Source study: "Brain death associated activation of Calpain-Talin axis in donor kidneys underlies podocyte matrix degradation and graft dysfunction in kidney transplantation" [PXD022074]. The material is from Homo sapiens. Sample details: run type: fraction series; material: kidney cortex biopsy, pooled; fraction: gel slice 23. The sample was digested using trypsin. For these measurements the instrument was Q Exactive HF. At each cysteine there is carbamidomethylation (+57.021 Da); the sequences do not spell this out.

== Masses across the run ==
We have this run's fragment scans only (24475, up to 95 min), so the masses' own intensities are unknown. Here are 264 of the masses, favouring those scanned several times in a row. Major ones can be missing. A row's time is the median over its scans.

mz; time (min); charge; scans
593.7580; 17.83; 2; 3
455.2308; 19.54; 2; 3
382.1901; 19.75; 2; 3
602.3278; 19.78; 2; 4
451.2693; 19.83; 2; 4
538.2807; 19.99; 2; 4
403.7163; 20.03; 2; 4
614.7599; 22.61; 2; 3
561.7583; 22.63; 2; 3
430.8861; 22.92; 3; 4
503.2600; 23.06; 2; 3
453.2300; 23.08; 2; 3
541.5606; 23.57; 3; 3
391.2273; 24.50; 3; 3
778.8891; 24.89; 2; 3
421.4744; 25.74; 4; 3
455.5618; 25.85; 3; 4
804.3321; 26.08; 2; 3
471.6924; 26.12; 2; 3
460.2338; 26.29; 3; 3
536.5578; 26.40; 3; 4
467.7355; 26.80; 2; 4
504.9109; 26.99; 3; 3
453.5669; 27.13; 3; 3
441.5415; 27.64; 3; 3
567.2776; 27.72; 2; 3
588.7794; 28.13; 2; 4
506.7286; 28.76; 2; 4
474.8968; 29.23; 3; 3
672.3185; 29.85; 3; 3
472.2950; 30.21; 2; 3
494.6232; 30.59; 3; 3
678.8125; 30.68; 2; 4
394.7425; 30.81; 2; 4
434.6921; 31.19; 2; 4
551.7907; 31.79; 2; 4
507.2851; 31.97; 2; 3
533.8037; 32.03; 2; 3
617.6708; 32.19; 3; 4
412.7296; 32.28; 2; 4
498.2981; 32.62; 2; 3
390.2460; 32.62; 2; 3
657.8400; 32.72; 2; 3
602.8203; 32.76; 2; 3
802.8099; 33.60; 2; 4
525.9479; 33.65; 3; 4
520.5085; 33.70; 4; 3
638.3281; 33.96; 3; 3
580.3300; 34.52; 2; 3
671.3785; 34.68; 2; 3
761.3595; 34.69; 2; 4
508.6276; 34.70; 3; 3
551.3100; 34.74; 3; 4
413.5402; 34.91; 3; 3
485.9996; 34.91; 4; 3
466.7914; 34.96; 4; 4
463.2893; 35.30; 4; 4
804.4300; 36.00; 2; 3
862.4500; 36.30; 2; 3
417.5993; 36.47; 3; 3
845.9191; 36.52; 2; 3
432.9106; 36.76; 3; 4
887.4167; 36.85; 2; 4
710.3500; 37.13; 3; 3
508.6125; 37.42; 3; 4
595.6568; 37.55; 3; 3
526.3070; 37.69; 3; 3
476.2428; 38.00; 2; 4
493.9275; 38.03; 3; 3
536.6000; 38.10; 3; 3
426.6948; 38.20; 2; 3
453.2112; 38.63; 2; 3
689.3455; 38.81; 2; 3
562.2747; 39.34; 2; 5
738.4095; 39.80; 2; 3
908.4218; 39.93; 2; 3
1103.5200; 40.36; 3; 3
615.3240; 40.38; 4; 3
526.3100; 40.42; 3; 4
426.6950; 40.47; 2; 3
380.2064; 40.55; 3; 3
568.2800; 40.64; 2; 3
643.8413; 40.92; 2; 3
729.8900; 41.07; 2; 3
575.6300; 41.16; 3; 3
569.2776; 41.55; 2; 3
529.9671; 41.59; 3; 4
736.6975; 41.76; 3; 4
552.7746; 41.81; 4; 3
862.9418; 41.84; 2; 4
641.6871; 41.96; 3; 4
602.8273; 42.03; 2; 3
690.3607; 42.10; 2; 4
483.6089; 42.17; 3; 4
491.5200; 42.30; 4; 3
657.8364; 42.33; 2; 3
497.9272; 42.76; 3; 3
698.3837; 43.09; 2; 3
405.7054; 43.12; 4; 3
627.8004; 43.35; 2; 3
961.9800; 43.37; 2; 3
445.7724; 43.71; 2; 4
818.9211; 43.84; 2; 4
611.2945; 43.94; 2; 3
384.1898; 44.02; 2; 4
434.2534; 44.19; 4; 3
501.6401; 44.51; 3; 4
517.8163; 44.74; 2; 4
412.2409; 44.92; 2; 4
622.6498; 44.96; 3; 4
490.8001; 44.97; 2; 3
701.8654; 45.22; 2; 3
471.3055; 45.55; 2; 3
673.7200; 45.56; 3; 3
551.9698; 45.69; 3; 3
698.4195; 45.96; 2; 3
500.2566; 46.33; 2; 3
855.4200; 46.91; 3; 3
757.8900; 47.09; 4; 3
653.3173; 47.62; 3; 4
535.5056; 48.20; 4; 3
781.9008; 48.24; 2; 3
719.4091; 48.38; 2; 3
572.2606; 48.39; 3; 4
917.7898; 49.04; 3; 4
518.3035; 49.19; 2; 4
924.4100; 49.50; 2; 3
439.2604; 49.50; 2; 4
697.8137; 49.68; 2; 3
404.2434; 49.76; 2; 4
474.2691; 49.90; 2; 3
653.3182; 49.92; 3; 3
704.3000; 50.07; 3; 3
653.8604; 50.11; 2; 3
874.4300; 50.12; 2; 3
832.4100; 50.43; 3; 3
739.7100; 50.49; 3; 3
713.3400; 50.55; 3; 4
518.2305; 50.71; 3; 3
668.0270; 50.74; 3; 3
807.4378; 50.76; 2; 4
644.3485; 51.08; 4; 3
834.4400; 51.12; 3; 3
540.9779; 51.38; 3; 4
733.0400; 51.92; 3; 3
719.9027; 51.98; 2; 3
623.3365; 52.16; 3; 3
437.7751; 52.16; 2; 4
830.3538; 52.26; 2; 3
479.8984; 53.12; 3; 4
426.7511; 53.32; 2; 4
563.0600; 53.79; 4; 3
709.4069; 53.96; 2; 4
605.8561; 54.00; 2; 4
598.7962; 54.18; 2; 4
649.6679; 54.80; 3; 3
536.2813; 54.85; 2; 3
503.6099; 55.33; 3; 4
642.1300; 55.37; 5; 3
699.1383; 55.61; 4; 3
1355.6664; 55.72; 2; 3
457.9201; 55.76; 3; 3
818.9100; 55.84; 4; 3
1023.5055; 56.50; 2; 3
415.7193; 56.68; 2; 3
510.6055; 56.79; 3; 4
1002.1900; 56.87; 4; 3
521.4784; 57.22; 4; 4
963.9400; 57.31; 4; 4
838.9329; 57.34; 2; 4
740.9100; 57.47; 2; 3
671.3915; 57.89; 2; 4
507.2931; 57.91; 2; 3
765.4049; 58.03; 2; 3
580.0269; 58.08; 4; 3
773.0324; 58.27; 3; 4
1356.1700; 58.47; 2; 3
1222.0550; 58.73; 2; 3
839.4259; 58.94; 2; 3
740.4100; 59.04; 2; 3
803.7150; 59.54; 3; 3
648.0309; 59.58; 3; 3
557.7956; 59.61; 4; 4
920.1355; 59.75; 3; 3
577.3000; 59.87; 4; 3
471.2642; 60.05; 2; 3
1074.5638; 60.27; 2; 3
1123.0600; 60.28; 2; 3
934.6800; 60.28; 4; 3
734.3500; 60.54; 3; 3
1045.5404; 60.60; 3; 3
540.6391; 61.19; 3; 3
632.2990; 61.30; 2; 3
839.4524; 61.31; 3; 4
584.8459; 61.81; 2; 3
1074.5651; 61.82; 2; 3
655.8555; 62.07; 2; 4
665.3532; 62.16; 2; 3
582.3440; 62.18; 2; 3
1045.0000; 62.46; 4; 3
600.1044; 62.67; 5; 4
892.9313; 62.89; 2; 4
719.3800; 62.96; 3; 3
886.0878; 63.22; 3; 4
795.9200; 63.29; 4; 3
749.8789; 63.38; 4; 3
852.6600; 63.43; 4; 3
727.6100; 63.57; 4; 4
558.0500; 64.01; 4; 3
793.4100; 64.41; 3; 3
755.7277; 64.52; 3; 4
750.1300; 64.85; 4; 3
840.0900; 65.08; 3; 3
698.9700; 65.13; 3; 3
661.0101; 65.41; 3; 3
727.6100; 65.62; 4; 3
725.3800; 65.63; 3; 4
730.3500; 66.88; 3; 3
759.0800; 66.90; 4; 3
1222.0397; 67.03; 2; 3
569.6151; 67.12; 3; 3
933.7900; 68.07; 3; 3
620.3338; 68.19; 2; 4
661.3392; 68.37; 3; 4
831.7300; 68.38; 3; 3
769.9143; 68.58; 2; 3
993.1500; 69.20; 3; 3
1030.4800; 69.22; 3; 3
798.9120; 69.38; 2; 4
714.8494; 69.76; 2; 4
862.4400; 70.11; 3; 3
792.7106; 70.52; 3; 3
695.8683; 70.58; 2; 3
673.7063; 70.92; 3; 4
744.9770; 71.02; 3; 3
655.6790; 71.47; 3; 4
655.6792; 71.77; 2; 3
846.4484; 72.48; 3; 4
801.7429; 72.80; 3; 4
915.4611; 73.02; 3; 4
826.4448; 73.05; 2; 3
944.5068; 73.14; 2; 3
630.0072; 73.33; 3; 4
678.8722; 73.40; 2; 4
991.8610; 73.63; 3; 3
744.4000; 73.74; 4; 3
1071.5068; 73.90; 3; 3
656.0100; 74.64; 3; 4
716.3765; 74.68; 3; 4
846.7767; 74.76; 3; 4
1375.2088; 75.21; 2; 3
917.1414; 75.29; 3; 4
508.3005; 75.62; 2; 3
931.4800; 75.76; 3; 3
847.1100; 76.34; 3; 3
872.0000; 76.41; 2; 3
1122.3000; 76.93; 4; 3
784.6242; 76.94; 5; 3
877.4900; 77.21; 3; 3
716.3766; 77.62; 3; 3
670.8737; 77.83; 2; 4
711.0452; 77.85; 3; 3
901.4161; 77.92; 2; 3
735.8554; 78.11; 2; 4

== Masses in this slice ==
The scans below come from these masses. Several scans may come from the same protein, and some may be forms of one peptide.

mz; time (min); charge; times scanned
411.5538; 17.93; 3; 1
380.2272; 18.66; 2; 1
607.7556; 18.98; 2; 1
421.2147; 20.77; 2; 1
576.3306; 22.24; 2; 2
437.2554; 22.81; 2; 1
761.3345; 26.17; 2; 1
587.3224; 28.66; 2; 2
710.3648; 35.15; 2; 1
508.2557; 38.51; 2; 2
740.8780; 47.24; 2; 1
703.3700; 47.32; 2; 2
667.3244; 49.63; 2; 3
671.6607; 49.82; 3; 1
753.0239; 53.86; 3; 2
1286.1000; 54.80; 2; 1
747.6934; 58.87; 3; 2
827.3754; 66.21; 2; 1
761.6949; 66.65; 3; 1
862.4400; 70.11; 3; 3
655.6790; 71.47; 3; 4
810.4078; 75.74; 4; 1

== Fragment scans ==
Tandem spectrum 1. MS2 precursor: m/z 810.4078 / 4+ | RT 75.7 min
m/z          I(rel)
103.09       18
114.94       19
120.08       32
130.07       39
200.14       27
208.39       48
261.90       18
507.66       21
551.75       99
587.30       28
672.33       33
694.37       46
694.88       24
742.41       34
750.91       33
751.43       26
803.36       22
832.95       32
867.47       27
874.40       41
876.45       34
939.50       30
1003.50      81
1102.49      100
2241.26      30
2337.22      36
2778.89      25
Peak assignments:
mz,ion
672.33,y5
803.36,y6 +M
874.40,y7 +A
1102.49,y9 +PM
551.75,y9++
939.50,b9
587.30,b11++ +PH
694.37,b13++ +IT
750.91,b14++ +I
1003.50,b18-H2O++
200.14,a2
ID: NIGSNRPLSPHITIYSWSLPMAMSICHR
Estimated probability: 0.90
Protein: Succinate dehydrogenase cytochrome b560 subunit, mitochondrial (SDHC, Q99643)

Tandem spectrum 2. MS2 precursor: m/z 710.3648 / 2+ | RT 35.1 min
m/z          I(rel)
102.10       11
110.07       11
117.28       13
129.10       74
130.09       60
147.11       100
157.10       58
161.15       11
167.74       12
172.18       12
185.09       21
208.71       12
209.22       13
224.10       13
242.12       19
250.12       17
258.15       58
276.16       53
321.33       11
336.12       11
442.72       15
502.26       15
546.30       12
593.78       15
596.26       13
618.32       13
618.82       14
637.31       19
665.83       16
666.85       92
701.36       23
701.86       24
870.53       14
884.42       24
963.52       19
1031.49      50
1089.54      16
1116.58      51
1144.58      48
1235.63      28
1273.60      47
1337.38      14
Peak assignments:
mz,ion
147.11,y1 +K
276.16,y2 +E
963.52,y8
546.30,y9++ +Q
1235.63,y11 +GS
618.32,y11++
666.85,y12++ +P
185.09,b2 +SP
242.12,b3 +G
884.42,b9
442.72,b9++
1031.49,b10 +F
1144.58,b11 +I
1273.60,b12 +E
637.31,b12++
129.10,y1-H2O
130.09,y1-NH3
258.15,y2-H2O
224.10,b3-H2O
596.26,b7-NH3
157.10,a2
1116.58,a11
701.36,parent-H2O++
701.86,parent-NH3++
618.82,y11++ isotope
ID: SPGSQGVRDFIEK
Estimated probability: 0.99
Protein: NADH dehydrogenase [ubiquinone] 1 alpha subcomplex subunit 2 (NDUFA2, O43678)

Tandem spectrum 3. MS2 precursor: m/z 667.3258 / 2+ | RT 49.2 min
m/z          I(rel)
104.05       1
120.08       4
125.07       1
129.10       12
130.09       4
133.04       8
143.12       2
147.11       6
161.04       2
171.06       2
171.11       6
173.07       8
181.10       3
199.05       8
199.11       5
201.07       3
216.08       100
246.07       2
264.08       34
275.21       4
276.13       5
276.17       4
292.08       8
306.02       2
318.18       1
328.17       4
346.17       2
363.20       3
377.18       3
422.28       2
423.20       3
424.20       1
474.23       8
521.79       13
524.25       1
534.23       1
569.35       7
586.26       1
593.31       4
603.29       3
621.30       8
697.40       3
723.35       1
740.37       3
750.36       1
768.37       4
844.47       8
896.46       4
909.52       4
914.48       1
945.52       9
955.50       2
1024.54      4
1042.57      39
Peak assignments:
mz,ion
147.11,y1 +K
275.21,y2 +K
422.28,y3 +F
569.35,y4 +F
697.40,y5 +Q
844.47,y6 +F
945.52,y7 +T
1042.57,y8 +P
521.79,y8++
292.08,b2 +CM
129.10,y1-H2O
130.09,y1-NH3
1024.54,y8-H2O
133.04,a1
264.08,a2
171.11,internal PT-CO
181.10,internal PT-H2O
199.11,internal PT
276.13,internal FQ
276.17,internal FK
328.17,internal PTF-H2O
346.17,internal PTF
377.18,internal TFQ
474.23,internal PTFQ
524.25,internal TFQF
621.30,internal PTFQF
768.37,internal PTFQFF
104.05,Imm-M
120.08,Imm-F
ID: CMPTFQFFKK
Estimated probability: 0.99
Protein: Thioredoxin (TXN, P10599)

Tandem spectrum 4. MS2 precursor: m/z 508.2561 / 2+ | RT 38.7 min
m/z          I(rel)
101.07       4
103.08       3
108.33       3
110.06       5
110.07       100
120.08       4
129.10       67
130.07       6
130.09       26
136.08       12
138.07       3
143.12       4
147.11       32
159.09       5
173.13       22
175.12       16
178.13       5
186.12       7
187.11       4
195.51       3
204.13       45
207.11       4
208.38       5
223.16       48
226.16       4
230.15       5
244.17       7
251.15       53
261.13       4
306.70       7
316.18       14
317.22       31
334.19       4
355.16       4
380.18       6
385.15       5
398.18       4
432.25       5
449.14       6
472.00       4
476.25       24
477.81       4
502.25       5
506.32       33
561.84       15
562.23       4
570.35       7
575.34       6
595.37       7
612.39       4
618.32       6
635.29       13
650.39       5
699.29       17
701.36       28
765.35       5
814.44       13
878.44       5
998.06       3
Peak assignments:
mz,ion
147.11,y1 +K
204.13,y2 +G
317.22,y3 +L
432.25,y4 +D
618.32,y5 +W
765.35,y6 +M(+15.99)
878.44,y7 +L
251.15,b2 +HL
398.18,b3 +M(+15.99)
699.29,b5 +WD
129.10,y1-H2O
130.09,y1-NH3
186.12,y2-H2O
187.11,y2-NH3
814.44,y7-CH4SO
380.18,b3-H2O
635.29,b5-CH4SO
223.16,a2
476.25,parent-CH4SO++
261.13,internal LM(+15.99)
449.14,internal M(+15.99)WD
562.23,internal LM(+15.99)WD
110.07,Imm-H
159.09,Imm-W
ID: HLM(+15.99)WDLGK
Estimated probability: 0.99
Protein: Succinate dehydrogenase cytochrome b560 subunit, mitochondrial (SDHC, Q99643)

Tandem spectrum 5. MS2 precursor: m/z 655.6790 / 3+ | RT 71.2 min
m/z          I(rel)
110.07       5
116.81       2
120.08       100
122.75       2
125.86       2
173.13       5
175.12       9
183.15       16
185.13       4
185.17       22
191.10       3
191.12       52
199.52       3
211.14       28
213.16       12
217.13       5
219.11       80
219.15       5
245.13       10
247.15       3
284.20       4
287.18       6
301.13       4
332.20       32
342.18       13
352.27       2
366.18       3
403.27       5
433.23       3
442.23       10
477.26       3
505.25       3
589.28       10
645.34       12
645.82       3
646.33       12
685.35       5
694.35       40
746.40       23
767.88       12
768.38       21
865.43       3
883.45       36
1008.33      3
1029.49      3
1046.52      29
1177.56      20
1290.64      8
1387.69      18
Peak assignments:
mz,ion
175.12,y1 +R
645.34,y5
746.40,y6 +T
883.45,y7 +H
442.23,y7++
1046.52,y8 +Y
1177.56,y9 +M
589.28,y9++
1290.64,y10 +L
645.82,y10++
1387.69,y11 +P
694.35,y11++
767.88,y12++ +F
219.11,b2 +FA
332.20,b3 +L
433.23,y7-H2O++
1029.49,y8-NH3
685.35,y11-H2O++
191.12,a2
183.15,internal PL-CO
185.13,internal AL
185.17,internal LV-CO
211.14,internal PL
213.16,internal LV
217.13,internal FP-CO
219.15,internal VF-CO
245.13,internal FP
247.15,internal VF
284.20,internal ALV
301.13,internal YH
342.18,internal PLM
505.25,internal PLMY
110.07,Imm-H
120.08,Imm-F
768.38,y12++ isotope
ID: FALVFPLMYHTWNGIR
Estimated probability: 0.99
Protein: Succinate dehydrogenase cytochrome b560 subunit, mitochondrial (SDHC, Q99643)

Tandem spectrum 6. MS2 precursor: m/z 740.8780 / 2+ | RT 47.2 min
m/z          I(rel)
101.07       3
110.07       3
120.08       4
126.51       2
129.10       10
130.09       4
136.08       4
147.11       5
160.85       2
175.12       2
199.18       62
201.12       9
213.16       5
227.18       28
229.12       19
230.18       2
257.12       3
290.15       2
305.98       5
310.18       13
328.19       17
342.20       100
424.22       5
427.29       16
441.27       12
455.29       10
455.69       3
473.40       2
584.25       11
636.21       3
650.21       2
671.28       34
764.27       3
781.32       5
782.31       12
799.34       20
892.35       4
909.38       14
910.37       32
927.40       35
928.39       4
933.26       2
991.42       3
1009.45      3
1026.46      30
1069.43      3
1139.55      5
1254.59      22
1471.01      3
Peak assignments:
mz,ion
147.11,y1 +K
310.18,y2 +Y
424.22,y3 +N
584.25,y4 +C
671.28,y5 +S
799.34,y6 +Q
927.40,y7 +Q
1026.46,y8 +V
1139.55,y9 +L
1254.59,y10 +D
227.18,b2 +LL
342.20,b3 +D
455.29,b4 +L
129.10,y1-H2O
130.09,y1-NH3
782.31,y6-NH3
909.38,y7-H2O
910.37,y7-NH3
455.69,y7-NH3++
1009.45,y8-NH3
199.18,a2
427.29,a4
201.12,internal LD-CO
213.16,internal LV
229.12,internal LD
257.12,internal QQ
328.19,internal DLV
441.27,internal LDLV
101.07,Imm-Q
136.08,Imm-Y
ID: LLDLVQQSCNYK
Estimated probability: 0.99
Protein: NHP2-like protein 1 (SNU13, P55769)

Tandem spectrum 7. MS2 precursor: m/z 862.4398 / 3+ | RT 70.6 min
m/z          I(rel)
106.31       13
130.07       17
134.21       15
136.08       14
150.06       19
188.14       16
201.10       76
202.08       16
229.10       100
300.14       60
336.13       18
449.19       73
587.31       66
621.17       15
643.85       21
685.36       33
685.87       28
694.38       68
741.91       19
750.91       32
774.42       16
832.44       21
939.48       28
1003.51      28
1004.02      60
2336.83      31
Compared with scan 1, the neutral mass is about 653.30 Da lighter. Recurring here: scan 1's b9, b11++, b13++ and b14++. Moved by the same mass: that scan's y6 to 150.06 (y1 here), y9 to 449.19 (y4 here).
Peak assignments:
mz,ion
150.06,y1 +M
449.19,y4 +PMA
939.48,b9
587.31,b11++ +PH
643.85,b12++ +I
694.38,b13++ +T
750.91,b14++ +I
832.44,b15++ +Y
685.36,b13-H2O++
685.87,b13-NH3++
741.91,b14-H2O++
1003.51,b18-H2O++
1004.02,b18-NH3++
201.10,internal PM-CO
202.08,internal SN
229.10,internal PM
300.14,internal PMA
136.08,Imm-Y
ID: NIGSNRPLSPHITIYSWSLPMAM
Estimated probability: 0.90
Protein: Succinate dehydrogenase cytochrome b560 subunit, mitochondrial (SDHC, Q99643)

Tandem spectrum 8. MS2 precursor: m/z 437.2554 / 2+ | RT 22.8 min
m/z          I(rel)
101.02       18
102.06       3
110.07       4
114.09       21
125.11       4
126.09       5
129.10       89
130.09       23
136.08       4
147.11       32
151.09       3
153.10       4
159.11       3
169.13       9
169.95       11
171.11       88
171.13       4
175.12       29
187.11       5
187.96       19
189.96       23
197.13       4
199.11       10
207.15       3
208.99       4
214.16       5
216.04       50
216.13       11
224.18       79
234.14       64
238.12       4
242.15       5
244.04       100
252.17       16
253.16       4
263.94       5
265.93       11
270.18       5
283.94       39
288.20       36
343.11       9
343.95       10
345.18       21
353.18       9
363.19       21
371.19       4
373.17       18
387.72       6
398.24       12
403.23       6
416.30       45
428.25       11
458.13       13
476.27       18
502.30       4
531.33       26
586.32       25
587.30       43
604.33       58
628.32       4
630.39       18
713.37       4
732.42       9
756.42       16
Peak assignments:
mz,ion
147.11,y1 +K
234.14,y2 +S
363.19,y3 +E
476.27,y4 +I
604.33,y5 +Q
732.42,y6 +K
270.18,b2 +(+42.01)-VK
398.24,b3 +Q
129.10,y1-H2O
130.09,y1-NH3
216.13,y2-H2O
345.18,y3-H2O
586.32,y5-H2O
587.30,y5-NH3
252.17,b2-H2O
253.16,b2-NH3
114.09,a1
428.25,parent-H2O++
353.18,internal QIE-H2O
371.19,internal QIE
102.06,Imm-E
ID: (+42.01)-VKQIESK
Estimated probability: 0.98
Protein: Thioredoxin (TXN, P10599)

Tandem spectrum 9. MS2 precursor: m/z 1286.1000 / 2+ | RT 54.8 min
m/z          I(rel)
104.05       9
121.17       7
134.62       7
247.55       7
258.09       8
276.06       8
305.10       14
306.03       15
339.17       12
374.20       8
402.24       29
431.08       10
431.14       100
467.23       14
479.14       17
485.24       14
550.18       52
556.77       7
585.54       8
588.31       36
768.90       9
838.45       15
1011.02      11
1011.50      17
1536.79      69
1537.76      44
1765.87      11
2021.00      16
Peak assignments:
mz,ion
402.24,y3 +QVR
588.31,y5 +AD
838.45,y7 +HI
1536.79,y14
768.90,y14++
1765.87,y16 +TQ
2021.00,y19 +PSA
1011.02,y19++
485.24,internal PSATQ
104.05,Imm-M
ID: MMCGAPSATQPATAETQHIADQVR
Estimated probability: 0.90
Protein: Cystatin-B (CSTB, P04080)

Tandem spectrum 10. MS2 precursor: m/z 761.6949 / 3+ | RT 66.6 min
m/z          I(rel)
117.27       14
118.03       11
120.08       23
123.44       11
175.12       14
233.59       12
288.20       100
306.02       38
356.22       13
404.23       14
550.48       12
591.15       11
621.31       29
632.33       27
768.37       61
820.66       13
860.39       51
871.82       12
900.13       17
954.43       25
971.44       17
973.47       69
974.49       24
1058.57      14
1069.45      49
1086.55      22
Peak assignments:
mz,ion
175.12,y1 +R
288.20,y2 +L
621.31,y5 +SMD
768.37,y6 +F
954.43,y8 +GE
1069.45,y9 +D
860.39,b7
973.47,b8 +L
1086.55,b9 +L
120.08,Imm-F
ID: (+42.01)-CSVIRDSLLQDGEFSMDLR
Estimated probability: 0.65
Protein: Profilin-1 (PFN1, P07737), if the peptide is right

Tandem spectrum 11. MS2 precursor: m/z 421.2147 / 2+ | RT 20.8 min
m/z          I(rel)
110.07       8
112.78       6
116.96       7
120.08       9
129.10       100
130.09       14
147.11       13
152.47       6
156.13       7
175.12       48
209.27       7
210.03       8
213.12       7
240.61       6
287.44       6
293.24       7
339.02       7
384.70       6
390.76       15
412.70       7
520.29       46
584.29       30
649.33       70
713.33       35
Peak assignments: nothing assigned
ID: no peptide assigned

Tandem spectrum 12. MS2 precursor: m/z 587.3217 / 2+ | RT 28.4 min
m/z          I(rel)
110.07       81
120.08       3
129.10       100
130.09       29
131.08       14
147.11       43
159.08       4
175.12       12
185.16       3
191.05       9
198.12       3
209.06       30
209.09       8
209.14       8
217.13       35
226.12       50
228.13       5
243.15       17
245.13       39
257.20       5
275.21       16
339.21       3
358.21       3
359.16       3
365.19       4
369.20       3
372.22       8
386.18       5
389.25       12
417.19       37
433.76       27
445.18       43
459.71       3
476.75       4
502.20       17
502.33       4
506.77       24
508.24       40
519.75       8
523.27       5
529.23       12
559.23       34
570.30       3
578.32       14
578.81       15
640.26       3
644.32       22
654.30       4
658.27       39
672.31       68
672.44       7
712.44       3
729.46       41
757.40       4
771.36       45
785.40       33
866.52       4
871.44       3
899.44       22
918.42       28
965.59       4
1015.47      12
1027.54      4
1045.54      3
Peak assignments:
mz,ion
147.11,y1 +K
275.21,y2 +K
389.25,y3 +N
502.33,y4 +I
672.44,y6 +GL
729.46,y7 +G
866.52,y8 +H
433.76,y8++
965.59,y9 +V
209.06,b2 +E(+21.98)G
445.18,b4 +VH
502.20,b5 +G
559.23,b6 +G
672.31,b7 +L
785.40,b8 +I
899.44,b9 +N
1027.54,b10 +K
129.10,y1-H2O
130.09,y1-NH3
257.20,y2-H2O
372.22,y3-NH3
712.44,y7-NH3
191.05,b2-H2O
654.30,b7-H2O
417.19,a4
644.32,a7
757.40,a8
871.44,a9
578.32,parent-H2O++
578.81,parent-NH3++
228.13,internal IN
243.15,internal NK
365.19,internal HGGL
110.07,Imm-H
ID: EGVHGGLINKK with a sodium ion in place of a proton (+21.982 Da) (unlocalised)
Estimated probability: 0.90
Protein: Profilin-1 (PFN1, P07737)

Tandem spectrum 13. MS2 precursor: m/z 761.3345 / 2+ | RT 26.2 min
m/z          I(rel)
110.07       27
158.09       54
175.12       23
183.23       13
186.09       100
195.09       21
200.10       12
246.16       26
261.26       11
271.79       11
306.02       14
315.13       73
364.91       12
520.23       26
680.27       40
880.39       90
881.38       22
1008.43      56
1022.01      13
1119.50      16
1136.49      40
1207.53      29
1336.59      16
Peak assignments:
mz,ion
175.12,y1 +R
520.23,y4 +ESE
680.27,y5 +C
880.39,y7 +SL
1008.43,y8 +Q
1136.49,y9 +Q
1207.53,y10 +A
1336.59,y11 +E
186.09,b2 +NA
315.13,b3 +E
158.09,a2
200.10,internal AQ
ID: NAEAQQSLCESER
Estimated probability: 0.99
Protein: Synaptic plasticity regulator PANTS (C22orf39, Q6P5X5)

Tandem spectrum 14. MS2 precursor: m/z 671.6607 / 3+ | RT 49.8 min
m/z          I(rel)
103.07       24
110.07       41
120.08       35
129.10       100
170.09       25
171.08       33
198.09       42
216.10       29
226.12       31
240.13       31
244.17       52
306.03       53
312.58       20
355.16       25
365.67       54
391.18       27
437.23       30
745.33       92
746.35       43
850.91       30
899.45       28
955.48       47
Peak assignments:
mz,ion
391.18,y3 +KDE
745.33,y6 +PQE
955.48,y8 +PL
850.91,y14++
899.45,y15++ +P
216.10,b2 +QS
198.09,b2-H2O
355.16,internal PQE
437.23,internal WHL
110.07,Imm-H
ID: QSPPPDWHLPLPQEKDE
Estimated probability: 0.90
Protein: Synaptic plasticity regulator PANTS (C22orf39, Q6P5X5)

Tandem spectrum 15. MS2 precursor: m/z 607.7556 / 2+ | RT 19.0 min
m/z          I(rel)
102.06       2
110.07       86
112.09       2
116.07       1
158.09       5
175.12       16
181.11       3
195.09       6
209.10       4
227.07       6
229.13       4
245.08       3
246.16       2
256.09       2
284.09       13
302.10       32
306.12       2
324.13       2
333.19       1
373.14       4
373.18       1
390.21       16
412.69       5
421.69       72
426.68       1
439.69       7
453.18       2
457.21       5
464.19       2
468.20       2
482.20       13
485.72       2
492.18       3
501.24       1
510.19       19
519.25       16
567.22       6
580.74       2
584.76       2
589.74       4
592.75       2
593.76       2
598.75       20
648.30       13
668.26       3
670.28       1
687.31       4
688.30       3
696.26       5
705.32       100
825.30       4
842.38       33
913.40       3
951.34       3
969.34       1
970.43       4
Peak assignments:
mz,ion
175.12,y1 +R
705.32,y5
842.38,y6 +H
421.69,y6++
457.21,y7++ +A
970.43,y8 +G
485.72,y8++
245.08,b2 +ES(+27.99)
302.10,b3 +G
373.14,b4 +A
510.19,b5 +H
158.09,y1-NH3
688.30,y5-NH3
227.07,b2-H2O
284.09,b3-H2O
492.18,b5-H2O
102.06,a1
482.20,a5
598.75,parent-H2O++
181.11,internal AH-CO
209.10,internal AH
110.07,Imm-H
112.09,Imm-R-NH3
ID: ES(+27.99)GAHCPLCR
Estimated probability: 0.60
Alternative assignments: (+27.99)-ESGAHCPLCR (0.25)
Localization is not certain.
Protein: E3 ubiquitin-protein ligase RNF138 (RNF138, Q8WVD3)

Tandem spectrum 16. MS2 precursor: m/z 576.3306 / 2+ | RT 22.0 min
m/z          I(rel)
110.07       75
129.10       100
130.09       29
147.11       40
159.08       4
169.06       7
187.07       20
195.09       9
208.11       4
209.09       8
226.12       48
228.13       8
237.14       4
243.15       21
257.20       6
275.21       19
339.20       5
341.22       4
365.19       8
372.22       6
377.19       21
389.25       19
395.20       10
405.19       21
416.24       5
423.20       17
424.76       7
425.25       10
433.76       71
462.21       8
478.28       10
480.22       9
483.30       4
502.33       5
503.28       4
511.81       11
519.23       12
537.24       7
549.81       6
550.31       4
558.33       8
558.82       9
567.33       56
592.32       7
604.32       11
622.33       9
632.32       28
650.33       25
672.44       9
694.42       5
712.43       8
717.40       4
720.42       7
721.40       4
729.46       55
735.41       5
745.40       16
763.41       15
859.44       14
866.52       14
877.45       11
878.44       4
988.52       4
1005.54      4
Relative to scan 12, the neutral mass is about 21.98 Da lighter. Shared peaks include scan 12's y1, y2, y3, y4, y6, y7, y8 and y8++. Shifted by that mass: that scan's b2 to 187.07, b4 to 423.20, b5 to 480.22, b6 to 537.24, b7 to 650.33.
Peak assignments:
mz,ion
147.11,y1 +K
275.21,y2 +K
389.25,y3 +N
502.33,y4 +I
672.44,y6 +GL
729.46,y7 +G
866.52,y8 +H
433.76,y8++
483.30,y9++ +V
511.81,y10++ +G
187.07,b2 +EG
423.20,b4 +VH
480.22,b5 +G
537.24,b6 +G
650.33,b7 +L
763.41,b8 +I
877.45,b9 +N
1005.54,b10 +K
503.28,b10++
129.10,y1-H2O
130.09,y1-NH3
257.20,y2-H2O
372.22,y3-NH3
712.43,y7-NH3
425.25,y8-NH3++
169.06,b2-H2O
405.19,b4-H2O
462.21,b5-H2O
519.23,b6-H2O
632.32,b7-H2O
745.40,b8-H2O
859.44,b9-H2O
988.52,b10-NH3
159.08,a2
395.20,a4
622.33,a7
735.41,a8
567.33,parent-H2O++
195.09,internal HG
228.13,internal IN
237.14,internal VH
243.15,internal NK
341.22,internal LIN
365.19,internal HGGL
110.07,Imm-H
ID: EGVHGGLINKK
Estimated probability: 0.99
Protein: Profilin-1 (PFN1, P07737)

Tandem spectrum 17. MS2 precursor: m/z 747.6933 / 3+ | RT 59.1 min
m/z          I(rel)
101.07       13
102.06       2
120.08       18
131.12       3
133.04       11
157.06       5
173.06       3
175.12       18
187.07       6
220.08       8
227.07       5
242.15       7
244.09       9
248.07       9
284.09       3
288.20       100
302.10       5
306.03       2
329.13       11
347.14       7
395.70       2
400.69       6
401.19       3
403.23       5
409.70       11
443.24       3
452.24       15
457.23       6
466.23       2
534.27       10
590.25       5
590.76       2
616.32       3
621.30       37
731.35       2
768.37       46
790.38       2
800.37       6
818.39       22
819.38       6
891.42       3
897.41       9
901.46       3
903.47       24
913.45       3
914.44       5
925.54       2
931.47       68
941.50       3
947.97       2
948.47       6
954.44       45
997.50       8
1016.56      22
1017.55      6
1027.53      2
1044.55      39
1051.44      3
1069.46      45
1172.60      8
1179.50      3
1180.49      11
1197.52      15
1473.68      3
Peak assignments:
mz,ion
175.12,y1 +R
288.20,y2 +L
403.23,y3 +D
534.27,y4 +M
621.30,y5 +S
768.37,y6 +F
897.41,y7 +E
954.44,y8 +G
1069.46,y9 +D
1197.52,y10 +Q
891.42,y15++
947.97,y16++ +I
997.50,y17++ +V
248.07,b2 +CS
347.14,b3 +V
616.32,b5 +IR
731.35,b6 +D
818.39,b7 +S
409.70,b7++
931.47,b8 +L
466.23,b8++
1044.55,b9 +L
1172.60,b10 +Q
1473.68,b13 +DGE
1051.44,y9-H2O
1179.50,y10-H2O
1180.49,y10-NH3
590.25,y10-H2O++
329.13,b3-H2O
800.37,b7-H2O
400.69,b7-H2O++
401.19,b7-NH3++
913.45,b8-H2O
914.44,b8-NH3
457.23,b8-H2O++
1027.53,b9-NH3
133.04,a1
220.08,a2
790.38,a7
903.47,a8
1016.56,a9
173.06,internal DG
187.07,internal GE
242.15,internal LQ
244.09,internal QD
284.09,internal DGE-H2O
302.10,internal DGE
101.07,Imm-Q
102.06,Imm-E
120.08,Imm-F
ID: CSVIRDSLLQDGEFSMDLR
Estimated probability: 0.99
Protein: Profilin-1 (PFN1, P07737)

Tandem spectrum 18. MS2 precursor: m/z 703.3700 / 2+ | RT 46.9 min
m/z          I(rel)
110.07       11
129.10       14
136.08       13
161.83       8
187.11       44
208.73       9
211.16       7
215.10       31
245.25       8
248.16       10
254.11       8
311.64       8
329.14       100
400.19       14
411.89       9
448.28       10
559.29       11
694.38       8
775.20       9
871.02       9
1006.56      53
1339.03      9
Peak assignments:
mz,ion
248.16,y2 +TK
448.28,y4 +TV
1006.56,y9
215.10,b2 +(+26.02)-ST
329.14,b4 +GG
400.19,b5 +A
129.10,y1-H2O
254.11,b3-H2O
187.11,a2
559.29,internal PTFNV
ID: (+26.02)-STGGAPTFNVTVTK
Estimated probability: 0.40
Protein: Profilin-1 (PFN1, P07737), if the peptide is right

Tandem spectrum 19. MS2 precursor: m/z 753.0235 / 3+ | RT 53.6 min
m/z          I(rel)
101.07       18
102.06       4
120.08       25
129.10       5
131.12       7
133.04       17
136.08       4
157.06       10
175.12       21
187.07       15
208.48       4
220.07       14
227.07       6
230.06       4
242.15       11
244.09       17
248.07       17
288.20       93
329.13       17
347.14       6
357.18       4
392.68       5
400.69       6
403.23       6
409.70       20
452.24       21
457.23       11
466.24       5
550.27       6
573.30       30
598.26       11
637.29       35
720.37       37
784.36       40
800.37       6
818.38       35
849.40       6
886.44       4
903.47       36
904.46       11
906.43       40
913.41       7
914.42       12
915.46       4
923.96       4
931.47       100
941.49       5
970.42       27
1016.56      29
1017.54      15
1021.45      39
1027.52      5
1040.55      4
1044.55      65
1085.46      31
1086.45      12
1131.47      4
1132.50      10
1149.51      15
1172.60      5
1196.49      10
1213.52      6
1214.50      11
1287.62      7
Compared with scan 17, this peptide measures about 15.99 Da heavier. Recurring here: that scan's b7++, b8, b8++, b9, b10, y1, y2 and y3. Moved by the same mass: that scan's y4 to 550.27, y5 to 637.29, y6 to 784.36, y7 to 913.41, y8 to 970.42.
Peak assignments:
mz,ion
175.12,y1 +R
288.20,y2 +L
403.23,y3 +D
550.27,y4 +M(+15.99)
637.29,y5 +S
784.36,y6 +F
392.68,y6++
913.41,y7 +E
970.42,y8 +G
1085.46,y9 +D
1213.52,y10 +Q
248.07,b2 +CS
347.14,b3 +V
818.38,b7
409.70,b7++
931.47,b8 +L
466.24,b8++
1044.55,b9 +L
1172.60,b10 +Q
1287.62,b11 +D
573.30,y5-CH4SO
720.37,y6-CH4SO
906.43,y8-CH4SO
1021.45,y9-CH4SO
1196.49,y10-NH3
598.26,y10-H2O++
230.06,b2-H2O
329.13,b3-H2O
357.18,b6-H2O++
800.37,b7-H2O
400.69,b7-H2O++
457.23,b8-H2O++
1027.52,b9-NH3
133.04,a1
220.07,a2
903.47,a8
1016.56,a9
187.07,internal GE
242.15,internal LQ
244.09,internal QD
101.07,Imm-Q
102.06,Imm-E
120.08,Imm-F
ID: CSVIRDSLLQDGEFSM(+15.99)DLR
Estimated probability: 0.99
Protein: Profilin-1 (PFN1, P07737)

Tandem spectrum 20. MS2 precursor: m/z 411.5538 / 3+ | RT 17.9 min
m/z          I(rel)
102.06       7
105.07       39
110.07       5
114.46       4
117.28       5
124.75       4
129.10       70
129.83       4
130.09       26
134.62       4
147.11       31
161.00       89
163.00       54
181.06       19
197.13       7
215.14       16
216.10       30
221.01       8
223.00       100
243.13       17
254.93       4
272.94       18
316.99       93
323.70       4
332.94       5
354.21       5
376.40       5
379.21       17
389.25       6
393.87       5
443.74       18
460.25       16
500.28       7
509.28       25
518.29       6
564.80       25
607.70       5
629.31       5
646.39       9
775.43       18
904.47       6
Peak assignments:
mz,ion
147.11,y1 +K
389.25,y3 +NK
518.29,y4 +E
646.39,y5 +K
323.70,y5++
775.43,y6 +E
904.47,y7 +E
509.28,y8++ +L
216.10,b2 +SQ
129.10,y1-H2O
130.09,y1-NH3
500.28,y4-H2O
379.21,y6-H2O++
443.74,y7-H2O++
564.80,y9-NH3++
102.06,Imm-E
ID: SQLEEKENKK
Estimated probability: 0.99
Protein: Cystatin-B (CSTB, P04080)

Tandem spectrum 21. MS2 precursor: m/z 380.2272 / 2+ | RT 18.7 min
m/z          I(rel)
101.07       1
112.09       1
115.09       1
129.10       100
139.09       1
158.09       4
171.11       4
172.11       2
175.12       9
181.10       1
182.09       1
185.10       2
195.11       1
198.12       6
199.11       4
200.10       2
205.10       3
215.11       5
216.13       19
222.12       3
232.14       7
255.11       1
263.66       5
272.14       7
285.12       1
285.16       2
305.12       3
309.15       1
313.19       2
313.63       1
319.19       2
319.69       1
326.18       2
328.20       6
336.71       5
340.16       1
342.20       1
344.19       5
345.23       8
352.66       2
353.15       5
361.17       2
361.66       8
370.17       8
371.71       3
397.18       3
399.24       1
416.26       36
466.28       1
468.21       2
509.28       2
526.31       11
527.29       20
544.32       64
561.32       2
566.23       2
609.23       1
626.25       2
Peak assignments:
mz,ion
175.12,y1 +R
232.14,y2 +G
345.23,y3 +L
416.26,y4 +A
544.32,y5 +Q
336.71,y6++ +K
216.13,b2 +SK
344.19,b3 +Q
158.09,y1-NH3
215.11,y2-NH3
328.20,y3-NH3
399.24,y4-NH3
527.29,y5-NH3
198.12,b2-H2O
199.11,b2-NH3
326.18,b3-H2O
371.71,parent-NH3++
171.11,internal LG
172.11,internal QA-CO
200.10,internal QA
313.19,internal QAL
101.07,Imm-Q
112.09,Imm-R-NH3
ID: SKQALGR
Estimated probability: 0.99
Protein: NHP2-like protein 1 (SNU13, P55769)

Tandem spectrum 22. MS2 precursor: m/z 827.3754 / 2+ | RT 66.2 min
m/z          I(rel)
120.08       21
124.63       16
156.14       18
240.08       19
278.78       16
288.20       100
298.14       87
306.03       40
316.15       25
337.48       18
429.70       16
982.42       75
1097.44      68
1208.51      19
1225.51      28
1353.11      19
Peak assignments:
mz,ion
288.20,y2 +LR
982.42,y8
1097.44,y9 +D
1225.51,y10 +Q
316.15,b3 +DSL
1208.51,y10-NH3
298.14,b3-H2O
120.08,Imm-F
ID: DSLLQDGEFS(+27.99)MDLR
Estimated probability: 0.35
Protein: Profilin-1 (PFN1, P07737), if the peptide is right

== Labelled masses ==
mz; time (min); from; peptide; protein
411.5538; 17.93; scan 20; SQLEEKENKK; CSTB
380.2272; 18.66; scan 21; SKQALGR; SNU13
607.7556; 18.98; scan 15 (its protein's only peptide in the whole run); ES(+27.99)GAHCPLCR (site uncertain); RNF138 (rests on one peptide)
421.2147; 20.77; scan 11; unlabelled; -
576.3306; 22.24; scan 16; EGVHGGLINKK; PFN1
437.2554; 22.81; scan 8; (+42.01)-VKQIESK; TXN
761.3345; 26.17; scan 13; NAEAQQSLCESER; C22orf39
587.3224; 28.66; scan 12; EGVHGGLINKK with a sodium ion in place of a proton (+21.982 Da) (unlocalised); PFN1
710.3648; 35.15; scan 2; SPGSQGVRDFIEK; NDUFA2
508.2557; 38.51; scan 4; HLM(+15.99)WDLGK; SDHC
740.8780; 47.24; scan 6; LLDLVQQSCNYK; SNU13
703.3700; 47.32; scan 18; (+26.02)-STGGAPTFNVTVTK (only a guess); PFN1, if the peptide is right
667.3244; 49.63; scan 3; CMPTFQFFKK; TXN
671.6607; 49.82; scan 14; QSPPPDWHLPLPQEKDE; C22orf39
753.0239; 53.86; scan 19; CSVIRDSLLQDGEFSM(+15.99)DLR; PFN1
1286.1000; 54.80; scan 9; MMCGAPSATQPATAETQHIADQVR; CSTB
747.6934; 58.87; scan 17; CSVIRDSLLQDGEFSMDLR; PFN1
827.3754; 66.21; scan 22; DSLLQDGEFS(+27.99)MDLR (only a guess); PFN1, if the peptide is right
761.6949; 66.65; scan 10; (+42.01)-CSVIRDSLLQDGEFSMDLR (uncertain); PFN1, if the peptide is right
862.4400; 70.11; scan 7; NIGSNRPLSPHITIYSWSLPMAM; SDHC
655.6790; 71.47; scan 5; FALVFPLMYHTWNGIR; SDHC
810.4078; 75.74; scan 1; NIGSNRPLSPHITIYSWSLPMAMSICHR; SDHC

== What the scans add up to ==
- Scans 1, 4, 5 and 7: 4 peptides of Succinate dehydrogenase cytochrome b560 subunit, mitochondrial (SDHC, Q99643). These scans cover residues 45-72 and 118-141 of its 169 residues.
- Scans 3 and 8: 2 peptides of Thioredoxin (TXN, P10599). These scans cover residues 2-8 and 73-82 of its 105 residues.
- Scans 6 and 21: 2 peptides of NHP2-like protein 1 (SNU13, P55769). These scans cover residues 22-33 and 85-91 of its 128 residues.
- Scans 9 and 20: 2 peptides of Cystatin-B (CSTB, P04080). These scans cover residues 1-34 of its 98 residues.
- Scans 12, 16, 17 and 19: 2 peptides of Profilin-1 (PFN1, P07737). These scans cover residues 71-89 and 117-127 of its 140 residues. Scans 10, 18 and 22 may belong here too.
- Scans 13 and 14: 2 peptides of Synaptic plasticity regulator PANTS (C22orf39, Q6P5X5). These scans cover residues 60-72 and 89-105 of its 105 residues.